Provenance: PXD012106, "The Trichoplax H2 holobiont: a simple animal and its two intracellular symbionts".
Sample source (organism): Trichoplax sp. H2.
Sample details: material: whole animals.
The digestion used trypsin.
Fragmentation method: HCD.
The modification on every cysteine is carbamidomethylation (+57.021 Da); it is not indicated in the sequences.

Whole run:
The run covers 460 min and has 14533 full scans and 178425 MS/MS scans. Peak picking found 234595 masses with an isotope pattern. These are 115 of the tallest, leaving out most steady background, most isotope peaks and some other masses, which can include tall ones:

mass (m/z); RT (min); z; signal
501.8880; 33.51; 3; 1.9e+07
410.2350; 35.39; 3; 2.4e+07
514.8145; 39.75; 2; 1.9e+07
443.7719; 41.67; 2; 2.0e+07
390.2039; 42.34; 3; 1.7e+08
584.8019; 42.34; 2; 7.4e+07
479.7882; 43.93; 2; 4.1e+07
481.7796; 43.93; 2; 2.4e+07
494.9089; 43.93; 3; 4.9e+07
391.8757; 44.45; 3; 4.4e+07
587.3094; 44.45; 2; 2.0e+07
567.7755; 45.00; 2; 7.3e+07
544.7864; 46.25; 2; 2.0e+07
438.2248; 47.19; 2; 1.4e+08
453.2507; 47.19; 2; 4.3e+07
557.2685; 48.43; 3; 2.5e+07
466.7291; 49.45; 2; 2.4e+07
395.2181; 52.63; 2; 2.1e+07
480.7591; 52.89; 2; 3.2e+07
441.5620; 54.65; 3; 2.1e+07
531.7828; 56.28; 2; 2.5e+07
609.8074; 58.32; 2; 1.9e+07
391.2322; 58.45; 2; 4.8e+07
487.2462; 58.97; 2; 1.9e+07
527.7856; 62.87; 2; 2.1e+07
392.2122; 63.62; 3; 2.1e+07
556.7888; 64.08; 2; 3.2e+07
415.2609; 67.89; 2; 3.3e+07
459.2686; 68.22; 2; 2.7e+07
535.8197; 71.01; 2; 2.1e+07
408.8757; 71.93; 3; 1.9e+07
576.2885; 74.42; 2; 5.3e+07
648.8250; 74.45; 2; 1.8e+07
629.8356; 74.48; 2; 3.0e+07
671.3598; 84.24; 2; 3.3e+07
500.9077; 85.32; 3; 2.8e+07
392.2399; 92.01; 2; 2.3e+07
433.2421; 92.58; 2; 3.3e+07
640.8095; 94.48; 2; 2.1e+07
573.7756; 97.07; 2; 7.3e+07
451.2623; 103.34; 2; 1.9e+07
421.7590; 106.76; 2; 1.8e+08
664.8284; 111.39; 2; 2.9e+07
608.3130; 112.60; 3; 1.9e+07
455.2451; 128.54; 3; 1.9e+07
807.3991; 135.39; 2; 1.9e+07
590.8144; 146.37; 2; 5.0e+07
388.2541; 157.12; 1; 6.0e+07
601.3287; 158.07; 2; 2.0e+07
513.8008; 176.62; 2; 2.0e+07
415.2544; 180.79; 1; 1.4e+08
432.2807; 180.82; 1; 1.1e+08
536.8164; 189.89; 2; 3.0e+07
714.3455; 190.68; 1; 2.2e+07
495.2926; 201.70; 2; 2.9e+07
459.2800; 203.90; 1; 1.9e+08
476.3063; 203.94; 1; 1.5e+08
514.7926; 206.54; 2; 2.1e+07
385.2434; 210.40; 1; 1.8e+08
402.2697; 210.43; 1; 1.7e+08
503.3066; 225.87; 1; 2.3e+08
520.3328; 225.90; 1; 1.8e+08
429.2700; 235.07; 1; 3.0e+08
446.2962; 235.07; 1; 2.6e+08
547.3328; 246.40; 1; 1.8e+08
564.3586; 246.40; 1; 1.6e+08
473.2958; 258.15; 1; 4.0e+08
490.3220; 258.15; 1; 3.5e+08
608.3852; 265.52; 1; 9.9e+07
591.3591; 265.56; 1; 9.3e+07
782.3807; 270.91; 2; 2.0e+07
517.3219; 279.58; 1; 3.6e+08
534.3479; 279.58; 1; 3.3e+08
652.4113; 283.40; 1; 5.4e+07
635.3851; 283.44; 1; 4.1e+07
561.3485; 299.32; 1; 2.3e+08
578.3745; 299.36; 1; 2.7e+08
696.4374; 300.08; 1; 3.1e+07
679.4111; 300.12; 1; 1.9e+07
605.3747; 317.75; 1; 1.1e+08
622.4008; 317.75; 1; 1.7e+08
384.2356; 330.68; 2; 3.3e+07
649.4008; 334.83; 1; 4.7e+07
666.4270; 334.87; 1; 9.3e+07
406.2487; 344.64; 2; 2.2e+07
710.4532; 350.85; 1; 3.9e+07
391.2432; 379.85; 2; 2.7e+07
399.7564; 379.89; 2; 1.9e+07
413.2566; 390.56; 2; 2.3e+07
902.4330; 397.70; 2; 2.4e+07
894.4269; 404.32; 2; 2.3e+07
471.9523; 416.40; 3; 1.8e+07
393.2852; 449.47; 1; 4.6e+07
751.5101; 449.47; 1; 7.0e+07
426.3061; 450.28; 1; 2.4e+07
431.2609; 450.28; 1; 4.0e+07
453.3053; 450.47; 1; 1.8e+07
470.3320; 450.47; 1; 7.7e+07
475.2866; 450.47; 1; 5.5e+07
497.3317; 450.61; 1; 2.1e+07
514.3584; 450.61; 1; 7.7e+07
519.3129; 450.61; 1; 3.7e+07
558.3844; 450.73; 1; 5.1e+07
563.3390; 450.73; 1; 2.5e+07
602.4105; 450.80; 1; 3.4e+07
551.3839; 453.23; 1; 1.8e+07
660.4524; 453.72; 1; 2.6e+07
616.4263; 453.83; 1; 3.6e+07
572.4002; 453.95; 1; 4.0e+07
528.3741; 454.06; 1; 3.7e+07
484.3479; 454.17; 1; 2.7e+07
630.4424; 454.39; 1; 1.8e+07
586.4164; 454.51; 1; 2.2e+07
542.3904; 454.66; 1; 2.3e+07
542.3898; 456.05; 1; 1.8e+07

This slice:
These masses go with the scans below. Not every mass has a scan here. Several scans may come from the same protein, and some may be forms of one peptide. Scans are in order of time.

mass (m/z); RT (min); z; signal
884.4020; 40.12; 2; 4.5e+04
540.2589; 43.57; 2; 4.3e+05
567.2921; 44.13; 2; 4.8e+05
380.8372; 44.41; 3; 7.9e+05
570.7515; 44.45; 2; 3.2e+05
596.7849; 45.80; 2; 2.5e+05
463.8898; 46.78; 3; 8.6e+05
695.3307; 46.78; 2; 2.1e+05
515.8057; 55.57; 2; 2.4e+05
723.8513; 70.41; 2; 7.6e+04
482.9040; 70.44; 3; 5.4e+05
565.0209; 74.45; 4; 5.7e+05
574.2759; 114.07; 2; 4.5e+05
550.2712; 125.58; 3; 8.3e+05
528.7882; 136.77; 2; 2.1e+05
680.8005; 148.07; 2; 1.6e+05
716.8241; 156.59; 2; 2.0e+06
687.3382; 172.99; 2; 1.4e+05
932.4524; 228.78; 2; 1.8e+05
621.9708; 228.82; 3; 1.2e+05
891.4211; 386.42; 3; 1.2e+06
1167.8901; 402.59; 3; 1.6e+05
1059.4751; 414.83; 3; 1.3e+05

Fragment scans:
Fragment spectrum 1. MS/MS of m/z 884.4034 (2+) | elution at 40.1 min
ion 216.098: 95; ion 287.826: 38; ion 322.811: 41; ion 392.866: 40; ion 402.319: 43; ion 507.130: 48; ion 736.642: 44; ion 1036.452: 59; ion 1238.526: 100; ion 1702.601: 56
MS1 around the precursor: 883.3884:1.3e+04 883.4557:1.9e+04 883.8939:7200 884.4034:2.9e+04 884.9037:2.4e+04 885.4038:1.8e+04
Best hit: TNTNVTTSEDNNTTQK
Match probability: 60%
Source protein: Rab-like protein 6 (TRIADDRAFT_63653, B3RP63, Trichoplax adhaerens), if the peptide is right
Assigned peaks:
216.098 b2
1036.452 y9
1238.526 y11

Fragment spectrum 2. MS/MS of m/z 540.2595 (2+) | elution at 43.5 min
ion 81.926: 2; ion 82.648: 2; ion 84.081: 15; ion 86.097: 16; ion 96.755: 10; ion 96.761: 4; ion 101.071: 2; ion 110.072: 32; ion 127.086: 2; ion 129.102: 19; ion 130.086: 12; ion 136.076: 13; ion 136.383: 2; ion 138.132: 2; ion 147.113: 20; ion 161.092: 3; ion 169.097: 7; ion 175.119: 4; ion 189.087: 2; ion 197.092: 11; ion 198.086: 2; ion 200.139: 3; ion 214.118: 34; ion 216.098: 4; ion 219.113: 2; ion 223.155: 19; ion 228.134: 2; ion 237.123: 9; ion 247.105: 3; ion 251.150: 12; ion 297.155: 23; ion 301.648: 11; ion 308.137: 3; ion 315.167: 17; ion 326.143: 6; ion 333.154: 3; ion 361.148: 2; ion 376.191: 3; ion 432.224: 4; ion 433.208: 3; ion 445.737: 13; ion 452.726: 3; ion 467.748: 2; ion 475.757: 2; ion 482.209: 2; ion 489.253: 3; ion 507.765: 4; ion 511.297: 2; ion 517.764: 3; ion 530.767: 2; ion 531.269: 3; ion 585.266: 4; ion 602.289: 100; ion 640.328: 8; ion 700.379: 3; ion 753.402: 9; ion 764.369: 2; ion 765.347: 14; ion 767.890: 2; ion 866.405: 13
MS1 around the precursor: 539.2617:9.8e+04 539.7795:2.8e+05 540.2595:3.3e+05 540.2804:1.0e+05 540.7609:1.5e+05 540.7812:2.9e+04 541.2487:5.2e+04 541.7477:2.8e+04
Best hit: VNTYPENSR
Match probability: 99%
Source protein: leucine--tRNA ligase (TRIADDRAFT_61696, B3SBQ2, Trichoplax adhaerens)
Assigned peaks:
136.076 immonium Y
175.119 y1
197.092 b2-NH3
198.086 internal NT-H2O
214.118 b2
216.098 internal NT
297.155 b3-H2O
301.648 y5++
315.167 b3
376.191 y3
482.209 y8-NH3++
585.266 y5-NH3
602.289 y5
765.347 y6
866.405 y7

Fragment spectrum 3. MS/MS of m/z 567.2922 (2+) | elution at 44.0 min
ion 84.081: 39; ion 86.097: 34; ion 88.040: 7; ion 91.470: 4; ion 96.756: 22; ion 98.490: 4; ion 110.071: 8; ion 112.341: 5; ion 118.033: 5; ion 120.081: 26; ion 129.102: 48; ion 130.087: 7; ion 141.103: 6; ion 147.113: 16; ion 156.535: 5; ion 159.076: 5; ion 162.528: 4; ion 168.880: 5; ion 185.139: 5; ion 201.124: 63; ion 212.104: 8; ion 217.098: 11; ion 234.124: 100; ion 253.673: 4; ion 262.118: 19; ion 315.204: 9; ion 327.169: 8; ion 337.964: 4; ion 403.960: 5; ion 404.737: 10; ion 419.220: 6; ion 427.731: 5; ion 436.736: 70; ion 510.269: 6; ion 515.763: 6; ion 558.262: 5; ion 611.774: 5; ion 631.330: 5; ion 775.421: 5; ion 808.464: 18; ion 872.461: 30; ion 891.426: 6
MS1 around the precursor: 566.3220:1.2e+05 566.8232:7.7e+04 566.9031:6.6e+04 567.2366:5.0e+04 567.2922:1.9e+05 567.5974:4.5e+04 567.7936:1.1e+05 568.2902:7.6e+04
Best hit: NFPNAM(ox)KPAK
Match probability: 99%
Source protein: Lysosome-associated membrane glycoprotein 5 (TRIADDRAFT_63491, B3RKY6, Trichoplax adhaerens)
Assigned peaks:
84.081 immonium K-NH3
120.081 immonium F
129.102 y1-H2O
130.087 y1-NH3
147.113 y1
201.124 y2-NH3
212.104 internal PN
234.124 a2
262.118 b2
315.204 y3
404.737 y8-CH4SO++
436.736 y8++
510.269 y9++
775.421 y7
808.464 y8-CH4SO
872.461 y8

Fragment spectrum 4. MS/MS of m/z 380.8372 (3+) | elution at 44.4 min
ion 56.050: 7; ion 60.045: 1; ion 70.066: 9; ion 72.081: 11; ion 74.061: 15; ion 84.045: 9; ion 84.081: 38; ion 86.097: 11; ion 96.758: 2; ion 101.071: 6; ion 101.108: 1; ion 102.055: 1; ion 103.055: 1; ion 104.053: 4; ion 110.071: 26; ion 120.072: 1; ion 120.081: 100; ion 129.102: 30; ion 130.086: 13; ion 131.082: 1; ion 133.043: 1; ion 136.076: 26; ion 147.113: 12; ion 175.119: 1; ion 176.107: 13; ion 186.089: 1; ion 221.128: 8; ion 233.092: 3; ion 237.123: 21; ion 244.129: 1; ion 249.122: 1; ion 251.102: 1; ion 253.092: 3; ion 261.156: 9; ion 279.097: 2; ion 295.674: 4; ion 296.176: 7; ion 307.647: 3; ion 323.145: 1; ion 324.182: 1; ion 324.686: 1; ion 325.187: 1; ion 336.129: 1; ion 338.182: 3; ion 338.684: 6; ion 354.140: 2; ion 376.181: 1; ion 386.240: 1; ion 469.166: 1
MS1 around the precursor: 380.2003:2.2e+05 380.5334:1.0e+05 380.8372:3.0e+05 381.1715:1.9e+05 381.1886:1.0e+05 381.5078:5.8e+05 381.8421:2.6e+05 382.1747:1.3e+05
Best hit: FTYDTHDNK
Match probability: 95%
Source protein: Lysosome-associated membrane glycoprotein 5 (TRIADDRAFT_63491, B3RKY6, Trichoplax adhaerens)
Assigned peaks:
74.061 y1++
84.081 immonium K-NH3
101.108 immonium K
110.071 immonium H
120.081 immonium F
129.102 y1-H2O
130.086 y1-NH3
131.082 y2++
136.076 immonium Y
147.113 y1
221.128 a2
244.129 y2-NH3
249.122 b2
251.102 internal YD-CO
253.092 internal HD
261.156 y2
279.097 internal YD
307.647 y5++
336.129 internal DTH-H2O
354.140 internal DTH
376.181 y3
469.166 internal DTHD

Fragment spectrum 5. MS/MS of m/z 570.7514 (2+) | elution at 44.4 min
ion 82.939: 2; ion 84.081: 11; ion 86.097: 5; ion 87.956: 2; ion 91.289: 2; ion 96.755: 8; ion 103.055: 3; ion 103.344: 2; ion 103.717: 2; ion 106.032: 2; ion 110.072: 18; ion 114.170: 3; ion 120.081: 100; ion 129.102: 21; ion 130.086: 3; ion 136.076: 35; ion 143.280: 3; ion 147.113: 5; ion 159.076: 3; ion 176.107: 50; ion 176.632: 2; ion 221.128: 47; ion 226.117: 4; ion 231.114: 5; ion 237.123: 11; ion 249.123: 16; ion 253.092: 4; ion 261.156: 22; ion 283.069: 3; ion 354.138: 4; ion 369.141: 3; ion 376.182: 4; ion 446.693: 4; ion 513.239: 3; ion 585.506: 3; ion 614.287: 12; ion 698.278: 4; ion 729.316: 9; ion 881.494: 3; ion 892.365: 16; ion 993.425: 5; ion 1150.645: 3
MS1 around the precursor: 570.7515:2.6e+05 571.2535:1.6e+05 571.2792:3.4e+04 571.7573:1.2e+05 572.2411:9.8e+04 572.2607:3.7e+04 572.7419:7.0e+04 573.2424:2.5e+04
Same neutral mass as scan 4, at another charge and at about the same time. Recurring here: scan 4's b2, y1, y2 and y3.
Best hit: FTYDTHDNK
Match probability: 99%
Source protein: Lysosome-associated membrane glycoprotein 5 (TRIADDRAFT_63491, B3RKY6, Trichoplax adhaerens)
Assigned peaks:
84.081 immonium K-NH3
110.072 immonium H
120.081 immonium F
129.102 y1-H2O
130.086 y1-NH3
136.076 immonium Y
147.113 y1
221.128 a2
231.114 b2-H2O
249.123 b2
253.092 internal HD
261.156 y2
354.138 internal DTH
376.182 y3
446.693 y7++
513.239 y4
614.287 y5
729.316 y6
993.425 y8

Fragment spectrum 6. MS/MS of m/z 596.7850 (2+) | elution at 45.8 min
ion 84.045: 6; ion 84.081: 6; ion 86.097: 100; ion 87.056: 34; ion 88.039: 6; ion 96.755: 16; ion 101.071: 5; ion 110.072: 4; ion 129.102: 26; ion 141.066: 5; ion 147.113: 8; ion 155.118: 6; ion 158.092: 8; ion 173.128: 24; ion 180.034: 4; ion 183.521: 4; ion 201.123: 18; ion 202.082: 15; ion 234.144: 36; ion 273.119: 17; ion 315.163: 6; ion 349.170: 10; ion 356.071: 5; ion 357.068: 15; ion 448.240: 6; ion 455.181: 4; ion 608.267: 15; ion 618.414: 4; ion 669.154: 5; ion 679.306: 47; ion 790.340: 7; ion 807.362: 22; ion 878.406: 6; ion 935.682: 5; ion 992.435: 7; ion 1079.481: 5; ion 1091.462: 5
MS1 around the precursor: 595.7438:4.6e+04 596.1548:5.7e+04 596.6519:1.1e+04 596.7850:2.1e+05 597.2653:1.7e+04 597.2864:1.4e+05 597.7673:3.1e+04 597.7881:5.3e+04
Best hit: LSNAQACVDSK
Match probability: 99%
Source protein: EXPERA domain-containing protein (TRIADDRAFT_23897, B3RUE6, Trichoplax adhaerens)
Assigned peaks:
84.045 immonium Q-NH3
84.081 immonium K-NH3
86.097 immonium L/I
87.056 immonium N
88.039 immonium D
101.071 immonium Q
129.102 y1-H2O
147.113 y1
173.128 a2
201.123 b2
202.082 internal SN
234.144 y2
273.119 internal SNA
315.163 b3
349.170 y3
448.240 y4
608.267 y5
679.306 y6
790.340 y7-NH3
807.362 y7
878.406 y8
992.435 y9
1079.481 y10

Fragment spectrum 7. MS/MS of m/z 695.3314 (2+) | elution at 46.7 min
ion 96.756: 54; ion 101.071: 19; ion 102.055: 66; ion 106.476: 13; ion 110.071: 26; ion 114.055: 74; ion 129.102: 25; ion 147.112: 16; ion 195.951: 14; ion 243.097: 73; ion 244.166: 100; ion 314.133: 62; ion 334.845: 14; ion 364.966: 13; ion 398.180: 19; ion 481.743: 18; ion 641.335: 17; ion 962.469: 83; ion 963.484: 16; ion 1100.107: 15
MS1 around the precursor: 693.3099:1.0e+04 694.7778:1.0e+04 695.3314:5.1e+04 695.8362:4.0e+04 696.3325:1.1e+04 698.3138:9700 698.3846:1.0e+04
Best hit: (ac)-AEANPSHPYHPK
Match probability: 99%
Source protein: EXPERA domain-containing protein (TRIADDRAFT_23897, B3RUE6, Trichoplax adhaerens)
Assigned peaks:
102.055 immonium E
110.071 immonium H
114.055 b1
129.102 y1-H2O
147.112 y1
243.097 b2
244.166 y2
314.133 b3
398.180 internal HPY
481.743 y8++
641.335 y5
962.469 y8

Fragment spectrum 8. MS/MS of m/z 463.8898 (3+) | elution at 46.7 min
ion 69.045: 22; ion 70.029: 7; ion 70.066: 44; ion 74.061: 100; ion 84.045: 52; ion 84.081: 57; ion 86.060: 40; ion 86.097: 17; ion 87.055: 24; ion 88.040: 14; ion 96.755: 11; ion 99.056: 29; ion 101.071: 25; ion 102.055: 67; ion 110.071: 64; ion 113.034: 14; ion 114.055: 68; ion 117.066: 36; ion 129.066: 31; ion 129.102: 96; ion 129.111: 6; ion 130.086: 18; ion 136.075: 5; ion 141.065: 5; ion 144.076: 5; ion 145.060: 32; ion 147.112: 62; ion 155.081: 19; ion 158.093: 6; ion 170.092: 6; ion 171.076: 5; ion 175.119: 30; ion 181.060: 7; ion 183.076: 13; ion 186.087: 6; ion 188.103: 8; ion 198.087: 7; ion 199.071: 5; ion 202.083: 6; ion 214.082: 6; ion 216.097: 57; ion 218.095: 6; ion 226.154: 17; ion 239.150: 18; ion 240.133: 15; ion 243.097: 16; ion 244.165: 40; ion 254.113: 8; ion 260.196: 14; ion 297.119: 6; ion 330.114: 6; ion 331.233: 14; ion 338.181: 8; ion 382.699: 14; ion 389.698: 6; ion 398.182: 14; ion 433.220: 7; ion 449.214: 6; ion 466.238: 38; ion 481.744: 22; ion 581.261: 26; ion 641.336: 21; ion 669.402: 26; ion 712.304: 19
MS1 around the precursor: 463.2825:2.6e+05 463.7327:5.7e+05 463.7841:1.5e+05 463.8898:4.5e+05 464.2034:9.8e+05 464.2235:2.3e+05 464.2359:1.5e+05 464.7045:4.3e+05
Same neutral mass as scan 7, at another charge and at about the same time. Recurring here: that scan's b1, b2, y1, y2, y5 and y8++.
Best hit: (ac)-AEANPSHPYHPK
Match probability: 99%
Source protein: EXPERA domain-containing protein (TRIADDRAFT_23897, B3RUE6, Trichoplax adhaerens)
Assigned peaks:
70.066 immonium P
74.061 y1++
84.045 immonium E-H2O
84.081 immonium K-NH3
86.060 a1
87.055 immonium N
102.055 immonium E
110.071 immonium H
114.055 b1
129.102 y1-H2O
130.086 y1-NH3
136.075 immonium Y
147.112 y1
226.154 y2-H2O
243.097 b2
244.165 y2
389.698 y6++
398.182 internal HPY
433.220 y7++
481.744 y8++
641.336 y5

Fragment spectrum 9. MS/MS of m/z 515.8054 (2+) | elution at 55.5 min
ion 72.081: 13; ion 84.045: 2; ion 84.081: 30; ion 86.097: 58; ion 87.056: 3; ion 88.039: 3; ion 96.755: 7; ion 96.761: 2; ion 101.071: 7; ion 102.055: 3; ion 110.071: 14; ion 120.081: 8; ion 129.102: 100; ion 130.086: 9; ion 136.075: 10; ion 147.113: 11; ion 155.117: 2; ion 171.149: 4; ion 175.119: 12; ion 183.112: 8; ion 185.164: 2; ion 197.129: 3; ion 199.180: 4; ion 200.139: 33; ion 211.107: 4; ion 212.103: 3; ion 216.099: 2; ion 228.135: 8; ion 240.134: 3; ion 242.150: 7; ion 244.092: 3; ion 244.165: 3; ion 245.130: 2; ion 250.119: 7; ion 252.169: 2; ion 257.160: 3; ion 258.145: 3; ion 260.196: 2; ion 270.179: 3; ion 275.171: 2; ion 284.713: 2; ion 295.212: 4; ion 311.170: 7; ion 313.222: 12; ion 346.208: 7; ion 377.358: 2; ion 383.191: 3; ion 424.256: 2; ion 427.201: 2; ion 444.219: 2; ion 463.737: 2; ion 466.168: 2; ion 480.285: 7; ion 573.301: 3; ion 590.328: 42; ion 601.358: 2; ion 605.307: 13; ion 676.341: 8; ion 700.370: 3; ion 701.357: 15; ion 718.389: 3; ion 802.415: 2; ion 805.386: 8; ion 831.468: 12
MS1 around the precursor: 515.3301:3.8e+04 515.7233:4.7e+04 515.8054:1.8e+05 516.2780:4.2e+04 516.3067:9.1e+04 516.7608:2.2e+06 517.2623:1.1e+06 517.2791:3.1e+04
Best hit: AKIQPFAQK
Match probability: 99%
Source protein: Lysosome-associated membrane glycoprotein 5 (TRIADDRAFT_63491, B3RKY6, Trichoplax adhaerens)
Assigned peaks:
84.045 immonium Q-NH3
84.081 immonium K-NH3
86.097 immonium L/I
101.071 immonium Q
120.081 immonium F
129.102 y1-H2O
130.086 y1-NH3
147.113 y1
183.112 b2-NH3
200.139 b2
242.150 internal IQ
245.130 internal PF
257.160 y2-H2O
258.145 y2-NH3
275.171 y2
295.212 b3-H2O
313.222 b3
346.208 y3
424.256 b4-NH3
480.285 y8++
573.301 y5-NH3
590.328 y5
701.357 y6-NH3
718.389 y6
831.468 y7

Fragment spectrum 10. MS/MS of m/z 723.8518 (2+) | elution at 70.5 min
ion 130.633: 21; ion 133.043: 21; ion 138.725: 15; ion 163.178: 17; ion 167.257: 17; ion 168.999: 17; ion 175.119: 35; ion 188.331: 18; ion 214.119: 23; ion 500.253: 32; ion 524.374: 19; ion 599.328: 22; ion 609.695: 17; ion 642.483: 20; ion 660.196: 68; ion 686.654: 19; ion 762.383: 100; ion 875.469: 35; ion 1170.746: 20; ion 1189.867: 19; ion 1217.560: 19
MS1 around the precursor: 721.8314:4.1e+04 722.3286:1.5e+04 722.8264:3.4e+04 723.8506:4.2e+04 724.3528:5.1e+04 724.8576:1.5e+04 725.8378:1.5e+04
Best hit: VNNDEIYVSTHR
Match probability: 99%
Source protein: leucine--tRNA ligase (TRIADDRAFT_61696, B3SBQ2, Trichoplax adhaerens)
Assigned peaks:
175.119 y1
214.119 b2
500.253 y4
599.328 y5
762.383 y6
875.469 y7

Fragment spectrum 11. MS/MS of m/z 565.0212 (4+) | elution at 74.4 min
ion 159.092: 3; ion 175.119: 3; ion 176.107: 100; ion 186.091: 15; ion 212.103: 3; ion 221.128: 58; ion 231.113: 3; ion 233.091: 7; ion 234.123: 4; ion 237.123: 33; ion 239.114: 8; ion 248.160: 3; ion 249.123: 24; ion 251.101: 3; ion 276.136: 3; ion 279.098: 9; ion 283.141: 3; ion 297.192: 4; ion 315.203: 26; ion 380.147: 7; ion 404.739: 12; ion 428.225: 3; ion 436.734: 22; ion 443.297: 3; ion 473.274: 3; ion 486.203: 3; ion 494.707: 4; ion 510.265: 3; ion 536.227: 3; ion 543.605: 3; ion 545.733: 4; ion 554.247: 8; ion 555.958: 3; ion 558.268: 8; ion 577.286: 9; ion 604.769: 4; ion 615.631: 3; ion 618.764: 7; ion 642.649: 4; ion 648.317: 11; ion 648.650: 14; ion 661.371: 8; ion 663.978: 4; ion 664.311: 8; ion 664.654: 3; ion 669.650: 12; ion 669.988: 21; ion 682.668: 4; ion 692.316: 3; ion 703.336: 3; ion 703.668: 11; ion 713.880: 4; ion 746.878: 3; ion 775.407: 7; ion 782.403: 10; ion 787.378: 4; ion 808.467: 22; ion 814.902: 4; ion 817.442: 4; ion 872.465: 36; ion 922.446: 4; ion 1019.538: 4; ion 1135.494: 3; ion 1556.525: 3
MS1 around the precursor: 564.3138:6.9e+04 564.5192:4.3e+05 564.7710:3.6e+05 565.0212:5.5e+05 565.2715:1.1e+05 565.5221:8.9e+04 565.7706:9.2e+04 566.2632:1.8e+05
Best hit: FTYDTHDNKNFPNAM(ox)KPAK picked at isotope +2
Match probability: 99%
Source protein: Lysosome-associated membrane glycoprotein 5 (TRIADDRAFT_63491, B3RKY6, Trichoplax adhaerens)
Assigned peaks:
221.128 y6+++
231.113 b2-H2O
249.123 b2
283.141 internal PNA
297.192 y3-H2O
315.203 y3
380.147 internal TYD
404.739 y8-CH4SO++
428.225 y8-NH3++
436.734 y8++
443.297 y4
510.265 y9++
558.268 internal PNAM(ox)K
618.764 b10++
661.371 y6
669.650 y17+++
669.988 y17+++ 13C
703.336 y18+++
703.668 b18+++
775.407 y7
808.467 y8-CH4SO
872.465 y8
922.446 y16++
1019.538 y9

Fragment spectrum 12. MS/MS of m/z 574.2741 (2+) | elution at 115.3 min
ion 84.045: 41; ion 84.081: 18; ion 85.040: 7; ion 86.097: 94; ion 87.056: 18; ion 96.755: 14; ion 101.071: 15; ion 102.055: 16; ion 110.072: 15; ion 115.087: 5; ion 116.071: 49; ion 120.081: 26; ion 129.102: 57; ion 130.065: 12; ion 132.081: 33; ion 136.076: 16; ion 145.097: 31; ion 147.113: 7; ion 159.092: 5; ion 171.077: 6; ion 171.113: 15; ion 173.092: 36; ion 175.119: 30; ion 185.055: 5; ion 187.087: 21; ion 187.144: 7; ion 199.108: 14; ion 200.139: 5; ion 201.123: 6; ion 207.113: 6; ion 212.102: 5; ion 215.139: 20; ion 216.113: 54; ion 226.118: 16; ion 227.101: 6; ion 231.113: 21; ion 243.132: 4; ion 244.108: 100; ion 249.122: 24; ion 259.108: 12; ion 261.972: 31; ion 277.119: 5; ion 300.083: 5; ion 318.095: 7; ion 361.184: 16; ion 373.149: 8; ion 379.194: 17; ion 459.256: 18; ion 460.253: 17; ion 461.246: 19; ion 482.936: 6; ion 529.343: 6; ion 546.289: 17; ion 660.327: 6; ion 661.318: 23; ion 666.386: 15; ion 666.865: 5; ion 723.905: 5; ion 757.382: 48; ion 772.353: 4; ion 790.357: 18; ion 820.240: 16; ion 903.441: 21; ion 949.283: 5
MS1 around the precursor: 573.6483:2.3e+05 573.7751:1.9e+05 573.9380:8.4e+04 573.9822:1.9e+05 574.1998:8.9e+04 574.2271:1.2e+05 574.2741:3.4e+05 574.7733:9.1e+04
Best hit: EFNPAEVGER
Match probability: 99%
Source protein: leucine--tRNA ligase (TRIADDRAFT_61696, B3SBQ2, Trichoplax adhaerens)
Assigned peaks:
84.045 immonium E-H2O
87.056 immonium N
102.055 a1
120.081 immonium F
175.119 y1
249.122 a2
259.108 b2-H2O
277.119 b2
361.184 y3
373.149 b3-H2O
379.194 y7++
460.253 y4
660.327 y6
757.382 y7
Probable second peptide in the scan: GWLEDSPNTK [z=2] - y1 147.113, b2 244.108, y4 459.256, y5 546.289, y6 661.318, y7 790.357, y8 903.441

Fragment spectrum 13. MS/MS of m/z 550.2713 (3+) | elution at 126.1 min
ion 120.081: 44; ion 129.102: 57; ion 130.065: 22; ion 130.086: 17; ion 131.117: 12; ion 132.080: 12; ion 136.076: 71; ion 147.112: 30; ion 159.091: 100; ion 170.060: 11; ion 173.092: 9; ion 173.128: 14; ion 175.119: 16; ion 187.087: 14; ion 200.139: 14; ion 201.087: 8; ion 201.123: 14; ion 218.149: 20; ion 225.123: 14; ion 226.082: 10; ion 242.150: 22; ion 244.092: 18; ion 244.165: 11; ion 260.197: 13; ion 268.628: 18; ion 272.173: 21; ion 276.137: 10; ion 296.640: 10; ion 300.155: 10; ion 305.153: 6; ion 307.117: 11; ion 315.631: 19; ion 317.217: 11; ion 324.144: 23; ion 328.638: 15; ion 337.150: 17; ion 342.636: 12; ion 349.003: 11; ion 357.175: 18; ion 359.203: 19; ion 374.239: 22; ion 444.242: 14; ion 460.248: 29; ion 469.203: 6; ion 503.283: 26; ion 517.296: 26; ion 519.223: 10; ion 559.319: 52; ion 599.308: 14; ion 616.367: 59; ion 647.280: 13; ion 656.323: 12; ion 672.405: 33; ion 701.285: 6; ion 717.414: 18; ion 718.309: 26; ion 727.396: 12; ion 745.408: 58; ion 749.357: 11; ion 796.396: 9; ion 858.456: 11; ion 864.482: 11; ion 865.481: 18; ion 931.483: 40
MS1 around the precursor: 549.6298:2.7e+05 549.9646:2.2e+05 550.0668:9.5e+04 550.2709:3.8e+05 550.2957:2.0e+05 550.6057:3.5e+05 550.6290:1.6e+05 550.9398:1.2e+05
Best hit: M(ox)KENQAWELENIK
Match probability: 99%
Source protein: Lysosome-associated membrane glycoprotein 5 (TRIADDRAFT_63491, B3RKY6, Trichoplax adhaerens)
Assigned peaks:
129.102 y1-H2O
130.086 y1-NH3
147.112 y1
159.091 immonium W
260.197 y2
276.137 b2
315.631 b5-NH3++
324.144 b5++
357.175 internal LEN
374.239 y3
503.283 y4
519.223 b4
616.367 y5
647.280 b5
701.285 b6-NH3
727.396 y6-H2O
745.408 y6
931.483 y7

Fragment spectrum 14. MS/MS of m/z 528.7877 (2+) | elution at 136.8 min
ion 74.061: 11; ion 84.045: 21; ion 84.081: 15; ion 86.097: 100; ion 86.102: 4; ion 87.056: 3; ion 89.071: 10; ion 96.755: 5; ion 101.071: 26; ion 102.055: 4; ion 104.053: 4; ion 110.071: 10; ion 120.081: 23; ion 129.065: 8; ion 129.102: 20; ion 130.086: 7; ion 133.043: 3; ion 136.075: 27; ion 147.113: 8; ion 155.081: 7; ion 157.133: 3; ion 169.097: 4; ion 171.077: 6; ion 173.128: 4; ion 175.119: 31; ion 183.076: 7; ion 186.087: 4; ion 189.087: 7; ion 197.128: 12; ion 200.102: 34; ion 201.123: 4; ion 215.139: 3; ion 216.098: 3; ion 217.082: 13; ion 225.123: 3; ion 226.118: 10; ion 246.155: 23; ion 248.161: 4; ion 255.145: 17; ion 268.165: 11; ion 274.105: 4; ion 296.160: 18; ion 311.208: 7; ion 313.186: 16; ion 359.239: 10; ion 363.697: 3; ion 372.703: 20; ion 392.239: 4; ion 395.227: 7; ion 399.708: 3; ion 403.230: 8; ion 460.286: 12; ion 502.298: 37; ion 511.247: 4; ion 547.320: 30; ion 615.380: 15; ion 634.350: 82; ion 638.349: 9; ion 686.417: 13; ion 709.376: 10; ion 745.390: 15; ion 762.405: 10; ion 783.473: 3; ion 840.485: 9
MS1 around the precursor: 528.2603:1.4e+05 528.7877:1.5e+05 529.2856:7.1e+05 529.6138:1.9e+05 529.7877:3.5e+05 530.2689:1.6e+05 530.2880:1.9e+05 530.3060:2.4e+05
Best hit: TDGPAIVIDR
Match probability: 99%
Source protein: Rab-like protein 6 (TRIADDRAFT_63653, B3RP63, Trichoplax adhaerens)
Assigned peaks:
74.061 a1
86.097 immonium L/I
175.119 y1
189.087 a2
217.082 b2
226.118 internal GPA
274.105 b3
392.239 y7++
403.230 y3
502.298 y4
615.380 y5
686.417 y6
783.473 y7
840.485 y8

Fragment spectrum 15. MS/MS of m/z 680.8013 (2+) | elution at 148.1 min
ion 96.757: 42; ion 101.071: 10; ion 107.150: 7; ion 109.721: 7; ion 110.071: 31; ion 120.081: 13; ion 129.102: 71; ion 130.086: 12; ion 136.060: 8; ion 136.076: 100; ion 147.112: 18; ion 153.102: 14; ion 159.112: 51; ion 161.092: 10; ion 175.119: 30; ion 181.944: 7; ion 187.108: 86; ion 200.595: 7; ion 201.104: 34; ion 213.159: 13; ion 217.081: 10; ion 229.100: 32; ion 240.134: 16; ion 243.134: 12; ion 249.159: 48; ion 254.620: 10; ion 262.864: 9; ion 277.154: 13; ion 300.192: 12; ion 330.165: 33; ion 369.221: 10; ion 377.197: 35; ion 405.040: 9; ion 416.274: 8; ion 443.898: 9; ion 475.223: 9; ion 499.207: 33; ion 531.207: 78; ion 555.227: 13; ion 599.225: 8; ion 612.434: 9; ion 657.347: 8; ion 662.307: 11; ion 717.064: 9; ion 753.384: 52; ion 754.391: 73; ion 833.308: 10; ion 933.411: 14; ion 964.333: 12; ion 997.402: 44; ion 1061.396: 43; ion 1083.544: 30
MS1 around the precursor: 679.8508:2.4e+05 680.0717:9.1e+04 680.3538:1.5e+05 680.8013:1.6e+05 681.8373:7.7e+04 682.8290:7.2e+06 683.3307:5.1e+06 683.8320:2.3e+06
Best hit: SVIPMYDM(ox)GGM(ox)K
Match probability: 90%
Source protein: Lysosome-associated membrane glycoprotein 5 (TRIADDRAFT_63491, B3RKY6, Trichoplax adhaerens)
Assigned peaks:
129.102 y1-H2O
130.086 y1-NH3
136.076 immonium Y
147.112 y1
159.112 a2
187.108 b2
300.192 b3
499.207 y9-CH4SO++
531.207 y9++
555.227 y5
833.308 y7
997.402 y9-CH4SO
1061.396 y9

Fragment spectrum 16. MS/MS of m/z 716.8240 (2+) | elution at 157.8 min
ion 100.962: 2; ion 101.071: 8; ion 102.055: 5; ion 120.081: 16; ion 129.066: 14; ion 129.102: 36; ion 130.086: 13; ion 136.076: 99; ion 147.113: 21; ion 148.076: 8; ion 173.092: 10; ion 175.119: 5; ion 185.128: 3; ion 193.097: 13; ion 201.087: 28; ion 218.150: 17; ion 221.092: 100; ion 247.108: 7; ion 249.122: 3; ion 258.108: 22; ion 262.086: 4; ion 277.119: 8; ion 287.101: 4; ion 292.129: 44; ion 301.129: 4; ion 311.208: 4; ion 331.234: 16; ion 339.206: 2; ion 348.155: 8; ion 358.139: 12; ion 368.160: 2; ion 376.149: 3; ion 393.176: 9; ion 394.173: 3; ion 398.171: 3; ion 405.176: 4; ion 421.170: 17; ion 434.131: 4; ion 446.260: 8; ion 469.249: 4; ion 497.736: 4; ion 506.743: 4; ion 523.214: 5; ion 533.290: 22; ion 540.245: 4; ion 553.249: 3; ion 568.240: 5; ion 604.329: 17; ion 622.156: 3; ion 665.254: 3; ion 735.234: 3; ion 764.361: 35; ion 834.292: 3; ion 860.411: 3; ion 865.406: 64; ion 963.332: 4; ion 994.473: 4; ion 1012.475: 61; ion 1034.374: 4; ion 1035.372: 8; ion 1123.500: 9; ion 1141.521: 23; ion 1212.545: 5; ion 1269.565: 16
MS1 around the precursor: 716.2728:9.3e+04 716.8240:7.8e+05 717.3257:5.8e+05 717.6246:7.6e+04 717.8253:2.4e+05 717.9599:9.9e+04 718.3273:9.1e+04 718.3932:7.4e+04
Best hit: YGAEFTCASDLAK
Match probability: 99%
Source protein: Lysosome-associated membrane glycoprotein 5 (TRIADDRAFT_63491, B3RKY6, Trichoplax adhaerens)
Assigned peaks:
101.071 internal GA-CO
102.055 immonium E
120.081 immonium F
129.066 internal GA
129.102 y1-H2O
130.086 y1-NH3
136.076 immonium Y
147.113 y1
173.092 internal AE-CO
185.128 internal LA
193.097 a2
201.087 internal AE
218.150 y2
221.092 b2
249.122 internal FT
258.108 internal GAE
262.086 internal TC
277.119 internal EF
292.129 b3
331.234 y3
348.155 internal AEF
393.176 a4
405.176 internal GAEF
421.170 b4
434.131 internal CASD
446.260 y4
497.736 y9-H2O++
506.743 y9++
533.290 y5
540.245 a5
568.240 b5
604.329 y6
764.361 y7
865.406 y8
994.473 y9-H2O
1012.475 y9
1123.500 y10-H2O
1141.521 y10
1212.545 y11
1269.565 y12

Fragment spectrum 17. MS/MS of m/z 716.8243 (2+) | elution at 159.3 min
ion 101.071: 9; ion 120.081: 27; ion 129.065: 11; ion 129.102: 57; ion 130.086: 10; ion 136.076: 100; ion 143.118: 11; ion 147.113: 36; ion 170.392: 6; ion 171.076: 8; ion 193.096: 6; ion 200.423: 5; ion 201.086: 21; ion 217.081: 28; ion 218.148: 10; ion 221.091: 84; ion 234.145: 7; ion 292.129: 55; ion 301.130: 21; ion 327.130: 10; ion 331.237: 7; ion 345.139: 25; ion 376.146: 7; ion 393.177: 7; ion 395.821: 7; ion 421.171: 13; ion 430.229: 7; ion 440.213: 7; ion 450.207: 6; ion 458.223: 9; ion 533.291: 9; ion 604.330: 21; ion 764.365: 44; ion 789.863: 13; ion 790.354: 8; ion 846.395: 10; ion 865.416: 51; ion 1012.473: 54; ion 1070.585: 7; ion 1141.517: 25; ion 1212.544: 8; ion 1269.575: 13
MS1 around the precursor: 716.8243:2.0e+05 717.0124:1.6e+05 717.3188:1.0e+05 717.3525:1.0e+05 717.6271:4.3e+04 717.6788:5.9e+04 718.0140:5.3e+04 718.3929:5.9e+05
The same precursor as scan 16, but 2 min later. The peaks in common include that scan's y2, y5, y6, y7, y9, y10, y11 and y12.
Best hit: YGAEFTCASDLAK
Match probability: 99%
Source protein: Lysosome-associated membrane glycoprotein 5 (TRIADDRAFT_63491, B3RKY6, Trichoplax adhaerens)
Assigned peaks:
101.071 internal GA-CO
120.081 immonium F
129.065 internal GA
129.102 y1-H2O
130.086 y1-NH3
136.076 immonium Y
147.113 y1
193.096 a2
201.086 internal AE
218.148 y2
221.091 b2
292.129 b3
393.177 a4
421.171 b4
533.291 y5
604.330 y6
764.365 y7
1012.473 y9
1141.517 y10
1212.544 y11
1269.575 y12

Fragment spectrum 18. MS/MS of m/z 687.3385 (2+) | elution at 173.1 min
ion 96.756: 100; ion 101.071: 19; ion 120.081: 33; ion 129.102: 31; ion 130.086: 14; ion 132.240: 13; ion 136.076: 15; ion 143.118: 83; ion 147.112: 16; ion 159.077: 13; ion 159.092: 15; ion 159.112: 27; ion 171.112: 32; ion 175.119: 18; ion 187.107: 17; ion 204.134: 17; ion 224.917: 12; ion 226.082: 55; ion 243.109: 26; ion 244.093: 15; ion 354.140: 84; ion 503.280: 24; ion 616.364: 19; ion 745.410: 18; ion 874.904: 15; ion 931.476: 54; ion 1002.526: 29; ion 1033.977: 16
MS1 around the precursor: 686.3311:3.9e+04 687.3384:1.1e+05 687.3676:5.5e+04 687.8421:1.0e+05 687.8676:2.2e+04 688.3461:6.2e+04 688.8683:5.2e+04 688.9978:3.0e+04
Compared with scan 13, the neutral mass is about 275.13 Da lighter. The peaks in common include that scan's y1, y4, y5, y6 and y7. Shifted by that mass: that scan's b4 to 244.093 (b2 here).
Best hit: ENQAWELENIK
Match probability: 99%
Source protein: Lysosome-associated membrane glycoprotein 5 (TRIADDRAFT_63491, B3RKY6, Trichoplax adhaerens)
Assigned peaks:
101.071 immonium Q
129.102 y1-H2O
130.086 y1-NH3
147.112 y1
159.092 immonium W
226.082 b2-H2O
243.109 internal NQ
244.093 b2
354.140 b3-H2O
503.280 y4
616.364 y5
745.410 y6
931.476 y7
1002.526 y8

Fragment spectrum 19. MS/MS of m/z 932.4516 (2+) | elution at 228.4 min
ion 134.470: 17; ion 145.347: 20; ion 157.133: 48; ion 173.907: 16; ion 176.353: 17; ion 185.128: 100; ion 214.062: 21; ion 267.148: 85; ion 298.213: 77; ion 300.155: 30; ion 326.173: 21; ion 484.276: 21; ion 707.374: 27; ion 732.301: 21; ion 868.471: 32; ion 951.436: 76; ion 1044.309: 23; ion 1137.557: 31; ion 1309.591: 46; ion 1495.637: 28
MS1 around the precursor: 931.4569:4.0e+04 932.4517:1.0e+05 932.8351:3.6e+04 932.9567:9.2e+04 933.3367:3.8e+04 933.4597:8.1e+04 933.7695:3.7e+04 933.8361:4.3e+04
Best hit: LALADAGDSVEDANFVEK
Match probability: 90%
Source protein: leucine--tRNA ligase (TRIADDRAFT_61696, B3SBQ2, Trichoplax adhaerens)
Assigned peaks:
157.133 a2
185.128 b2
298.213 b3
300.155 internal LAD
484.276 b5
707.374 y6
951.436 y8
1309.591 y12
1495.637 y14

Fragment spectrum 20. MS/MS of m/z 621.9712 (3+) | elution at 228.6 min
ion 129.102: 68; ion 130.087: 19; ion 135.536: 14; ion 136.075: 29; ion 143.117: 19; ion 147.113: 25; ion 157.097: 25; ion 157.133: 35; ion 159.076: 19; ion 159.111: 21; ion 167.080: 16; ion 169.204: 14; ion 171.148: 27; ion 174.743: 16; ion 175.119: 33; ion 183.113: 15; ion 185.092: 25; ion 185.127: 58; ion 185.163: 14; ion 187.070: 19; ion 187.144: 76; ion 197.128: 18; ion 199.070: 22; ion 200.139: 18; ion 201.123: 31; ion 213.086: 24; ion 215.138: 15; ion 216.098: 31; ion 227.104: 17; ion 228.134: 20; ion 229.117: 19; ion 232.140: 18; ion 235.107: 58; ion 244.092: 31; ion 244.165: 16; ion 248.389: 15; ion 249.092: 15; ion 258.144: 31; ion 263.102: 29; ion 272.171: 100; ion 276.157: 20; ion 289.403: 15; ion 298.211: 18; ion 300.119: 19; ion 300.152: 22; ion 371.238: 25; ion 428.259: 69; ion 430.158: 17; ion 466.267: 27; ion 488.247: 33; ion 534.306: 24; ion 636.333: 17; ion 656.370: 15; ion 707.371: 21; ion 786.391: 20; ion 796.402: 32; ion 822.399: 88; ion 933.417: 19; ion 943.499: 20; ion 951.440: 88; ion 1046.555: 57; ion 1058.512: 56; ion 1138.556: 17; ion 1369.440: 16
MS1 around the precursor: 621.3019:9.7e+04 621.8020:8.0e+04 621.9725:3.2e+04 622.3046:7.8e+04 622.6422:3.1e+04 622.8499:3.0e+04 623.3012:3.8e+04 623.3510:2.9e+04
The same neutral mass as scan 19, at another charge and at about the same time. Shared peaks include scan 19's b2, b3, y6 and y8.
Best hit: LALADAGDSVEDANFVEK
Match probability: 90%
Source protein: leucine--tRNA ligase (TRIADDRAFT_61696, B3SBQ2, Trichoplax adhaerens)
Assigned peaks:
129.102 y1-H2O
130.087 y1-NH3
147.113 y1
157.133 a2
185.127 b2
244.092 internal DAG
258.144 y2-H2O
276.157 y2
298.211 b3
300.152 internal LAD
430.158 internal EDAN
466.267 b5-H2O
636.333 y5
707.371 y6
822.399 y7
951.440 y8

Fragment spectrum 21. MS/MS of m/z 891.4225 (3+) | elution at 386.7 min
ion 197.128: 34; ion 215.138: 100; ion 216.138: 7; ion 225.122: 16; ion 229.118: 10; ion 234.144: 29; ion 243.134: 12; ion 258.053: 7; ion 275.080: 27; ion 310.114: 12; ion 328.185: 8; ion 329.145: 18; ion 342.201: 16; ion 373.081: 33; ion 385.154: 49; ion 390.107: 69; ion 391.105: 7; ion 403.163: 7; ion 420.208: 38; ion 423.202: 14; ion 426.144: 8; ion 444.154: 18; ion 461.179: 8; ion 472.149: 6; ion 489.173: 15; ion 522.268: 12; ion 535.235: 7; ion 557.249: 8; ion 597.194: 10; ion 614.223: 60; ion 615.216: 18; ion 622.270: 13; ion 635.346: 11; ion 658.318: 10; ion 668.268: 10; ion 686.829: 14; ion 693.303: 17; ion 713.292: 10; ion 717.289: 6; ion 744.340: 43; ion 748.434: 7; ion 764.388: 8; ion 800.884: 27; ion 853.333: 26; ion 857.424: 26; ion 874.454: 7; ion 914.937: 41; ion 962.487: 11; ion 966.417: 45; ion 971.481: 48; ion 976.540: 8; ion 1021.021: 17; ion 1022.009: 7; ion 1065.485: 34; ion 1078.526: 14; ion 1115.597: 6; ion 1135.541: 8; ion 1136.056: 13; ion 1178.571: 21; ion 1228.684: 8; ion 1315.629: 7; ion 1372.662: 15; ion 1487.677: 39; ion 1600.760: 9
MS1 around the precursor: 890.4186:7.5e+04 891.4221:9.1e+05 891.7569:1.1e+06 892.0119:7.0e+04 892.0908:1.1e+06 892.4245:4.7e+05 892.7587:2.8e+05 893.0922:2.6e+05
Best hit: no reliable match

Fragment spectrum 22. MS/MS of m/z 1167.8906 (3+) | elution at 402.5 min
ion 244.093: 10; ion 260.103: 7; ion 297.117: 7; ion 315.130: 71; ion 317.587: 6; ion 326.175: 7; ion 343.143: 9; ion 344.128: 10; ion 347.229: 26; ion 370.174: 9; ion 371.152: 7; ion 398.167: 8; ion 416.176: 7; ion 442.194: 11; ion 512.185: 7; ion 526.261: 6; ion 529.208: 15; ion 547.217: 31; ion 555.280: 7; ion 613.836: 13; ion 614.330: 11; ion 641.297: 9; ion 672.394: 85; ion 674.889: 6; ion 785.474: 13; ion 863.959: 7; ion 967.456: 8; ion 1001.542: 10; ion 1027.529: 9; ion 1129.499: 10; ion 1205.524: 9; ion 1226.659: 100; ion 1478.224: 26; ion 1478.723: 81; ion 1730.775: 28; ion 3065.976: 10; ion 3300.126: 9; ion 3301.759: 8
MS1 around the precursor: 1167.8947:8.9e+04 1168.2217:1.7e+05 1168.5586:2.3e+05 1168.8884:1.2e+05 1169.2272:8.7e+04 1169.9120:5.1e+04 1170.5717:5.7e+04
Best hit: ADQMTPEIWDYIFHDNAEVPQTDIPLDSLK
Match probability: 60%
Source protein: leucine--tRNA ligase (TRIADDRAFT_61696, B3SBQ2, Trichoplax adhaerens), if the peptide is right
Assigned peaks:
244.093 internal DQ
297.117 b3-H2O
315.130 b3
347.229 y3
442.194 internal PQTD
529.208 b5-H2O
547.217 b5
555.280 internal PQTDI
613.836 y11++
641.297 internal PEIWD
672.394 y6
785.474 y7
1001.542 y9
1129.499 b19-H2O++
1226.659 y11
1478.224 y25++
1478.723 y25++ 13C
1730.775 b14-NH3

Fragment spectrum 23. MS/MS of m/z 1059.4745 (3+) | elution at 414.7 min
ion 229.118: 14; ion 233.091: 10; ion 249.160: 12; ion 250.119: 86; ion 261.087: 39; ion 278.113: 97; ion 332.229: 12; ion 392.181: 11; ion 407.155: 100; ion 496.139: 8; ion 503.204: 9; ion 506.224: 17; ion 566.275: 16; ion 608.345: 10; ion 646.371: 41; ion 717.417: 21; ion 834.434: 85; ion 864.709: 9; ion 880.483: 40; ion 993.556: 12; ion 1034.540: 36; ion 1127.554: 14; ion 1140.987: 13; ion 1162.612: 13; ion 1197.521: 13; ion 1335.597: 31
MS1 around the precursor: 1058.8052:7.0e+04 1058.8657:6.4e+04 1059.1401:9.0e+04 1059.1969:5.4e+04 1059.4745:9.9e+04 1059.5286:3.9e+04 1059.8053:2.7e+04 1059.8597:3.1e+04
Best hit: no peptide assigned

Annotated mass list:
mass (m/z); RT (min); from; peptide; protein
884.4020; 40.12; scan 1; TNTNVTTSEDNNTTQK (uncertain); Rab-like protein 6 (B3RP63), if the peptide is right
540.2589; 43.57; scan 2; VNTYPENSR; leucine--tRNA ligase (B3SBQ2)
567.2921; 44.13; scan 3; NFPNAM(ox)KPAK; Lysosome-associated membrane glycoprotein 5 (B3RKY6)
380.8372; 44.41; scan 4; FTYDTHDNK; Lysosome-associated membrane glycoprotein 5 (B3RKY6)
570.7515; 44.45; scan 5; FTYDTHDNK; Lysosome-associated membrane glycoprotein 5 (B3RKY6)
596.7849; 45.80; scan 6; LSNAQACVDSK; EXPERA domain-containing protein (B3RUE6)
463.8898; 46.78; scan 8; (ac)-AEANPSHPYHPK; EXPERA domain-containing protein (B3RUE6)
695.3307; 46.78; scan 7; (ac)-AEANPSHPYHPK; EXPERA domain-containing protein (B3RUE6)
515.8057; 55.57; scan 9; AKIQPFAQK; Lysosome-associated membrane glycoprotein 5 (B3RKY6)
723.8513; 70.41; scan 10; VNNDEIYVSTHR; leucine--tRNA ligase (B3SBQ2)
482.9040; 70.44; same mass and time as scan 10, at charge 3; VNNDEIYVSTHR; leucine--tRNA ligase (B3SBQ2)
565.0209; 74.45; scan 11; FTYDTHDNKNFPNAM(ox)KPAK picked at isotope +2; Lysosome-associated membrane glycoprotein 5 (B3RKY6)
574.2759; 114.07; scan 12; EFNPAEVGER; leucine--tRNA ligase (B3SBQ2)
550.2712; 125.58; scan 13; M(ox)KENQAWELENIK; Lysosome-associated membrane glycoprotein 5 (B3RKY6)
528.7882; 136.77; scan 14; TDGPAIVIDR; Rab-like protein 6 (B3RP63)
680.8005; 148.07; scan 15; SVIPMYDM(ox)GGM(ox)K; Lysosome-associated membrane glycoprotein 5 (B3RKY6)
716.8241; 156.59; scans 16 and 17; YGAEFTCASDLAK; Lysosome-associated membrane glycoprotein 5 (B3RKY6)
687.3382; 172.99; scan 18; ENQAWELENIK; Lysosome-associated membrane glycoprotein 5 (B3RKY6)
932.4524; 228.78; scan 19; LALADAGDSVEDANFVEK; leucine--tRNA ligase (B3SBQ2)
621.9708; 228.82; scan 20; LALADAGDSVEDANFVEK; leucine--tRNA ligase (B3SBQ2)
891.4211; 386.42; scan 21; no label; -
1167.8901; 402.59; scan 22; ADQMTPEIWDYIFHDNAEVPQTDIPLDSLK (uncertain); leucine--tRNA ligase (B3SBQ2), if the peptide is right
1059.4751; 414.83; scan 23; no label; -

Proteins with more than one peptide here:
- Scans 2, 10, 12, 19 and 20: 4 peptides of leucine--tRNA ligase (TRIADDRAFT_61696, B3SBQ2, Trichoplax adhaerens). These scans cover residues 120-129, 308-319, 540-548 and 731-748 of its 1130 residues. Scan 22 may belong here too.
- Scans 3, 4, 5, 9, 11, 13, 15, 16, 17 and 18: 8 peptides of Lysosome-associated membrane glycoprotein 5 (TRIADDRAFT_63491, B3RKY6, Trichoplax adhaerens). These scans cover residues 157-188, 214-225 and 235-256 of its 293 residues.
- Scans 6, 7 and 8: 2 peptides of EXPERA domain-containing protein (TRIADDRAFT_23897, B3RUE6, Trichoplax adhaerens). These scans cover residues 2-13 and 209-219 of its 226 residues.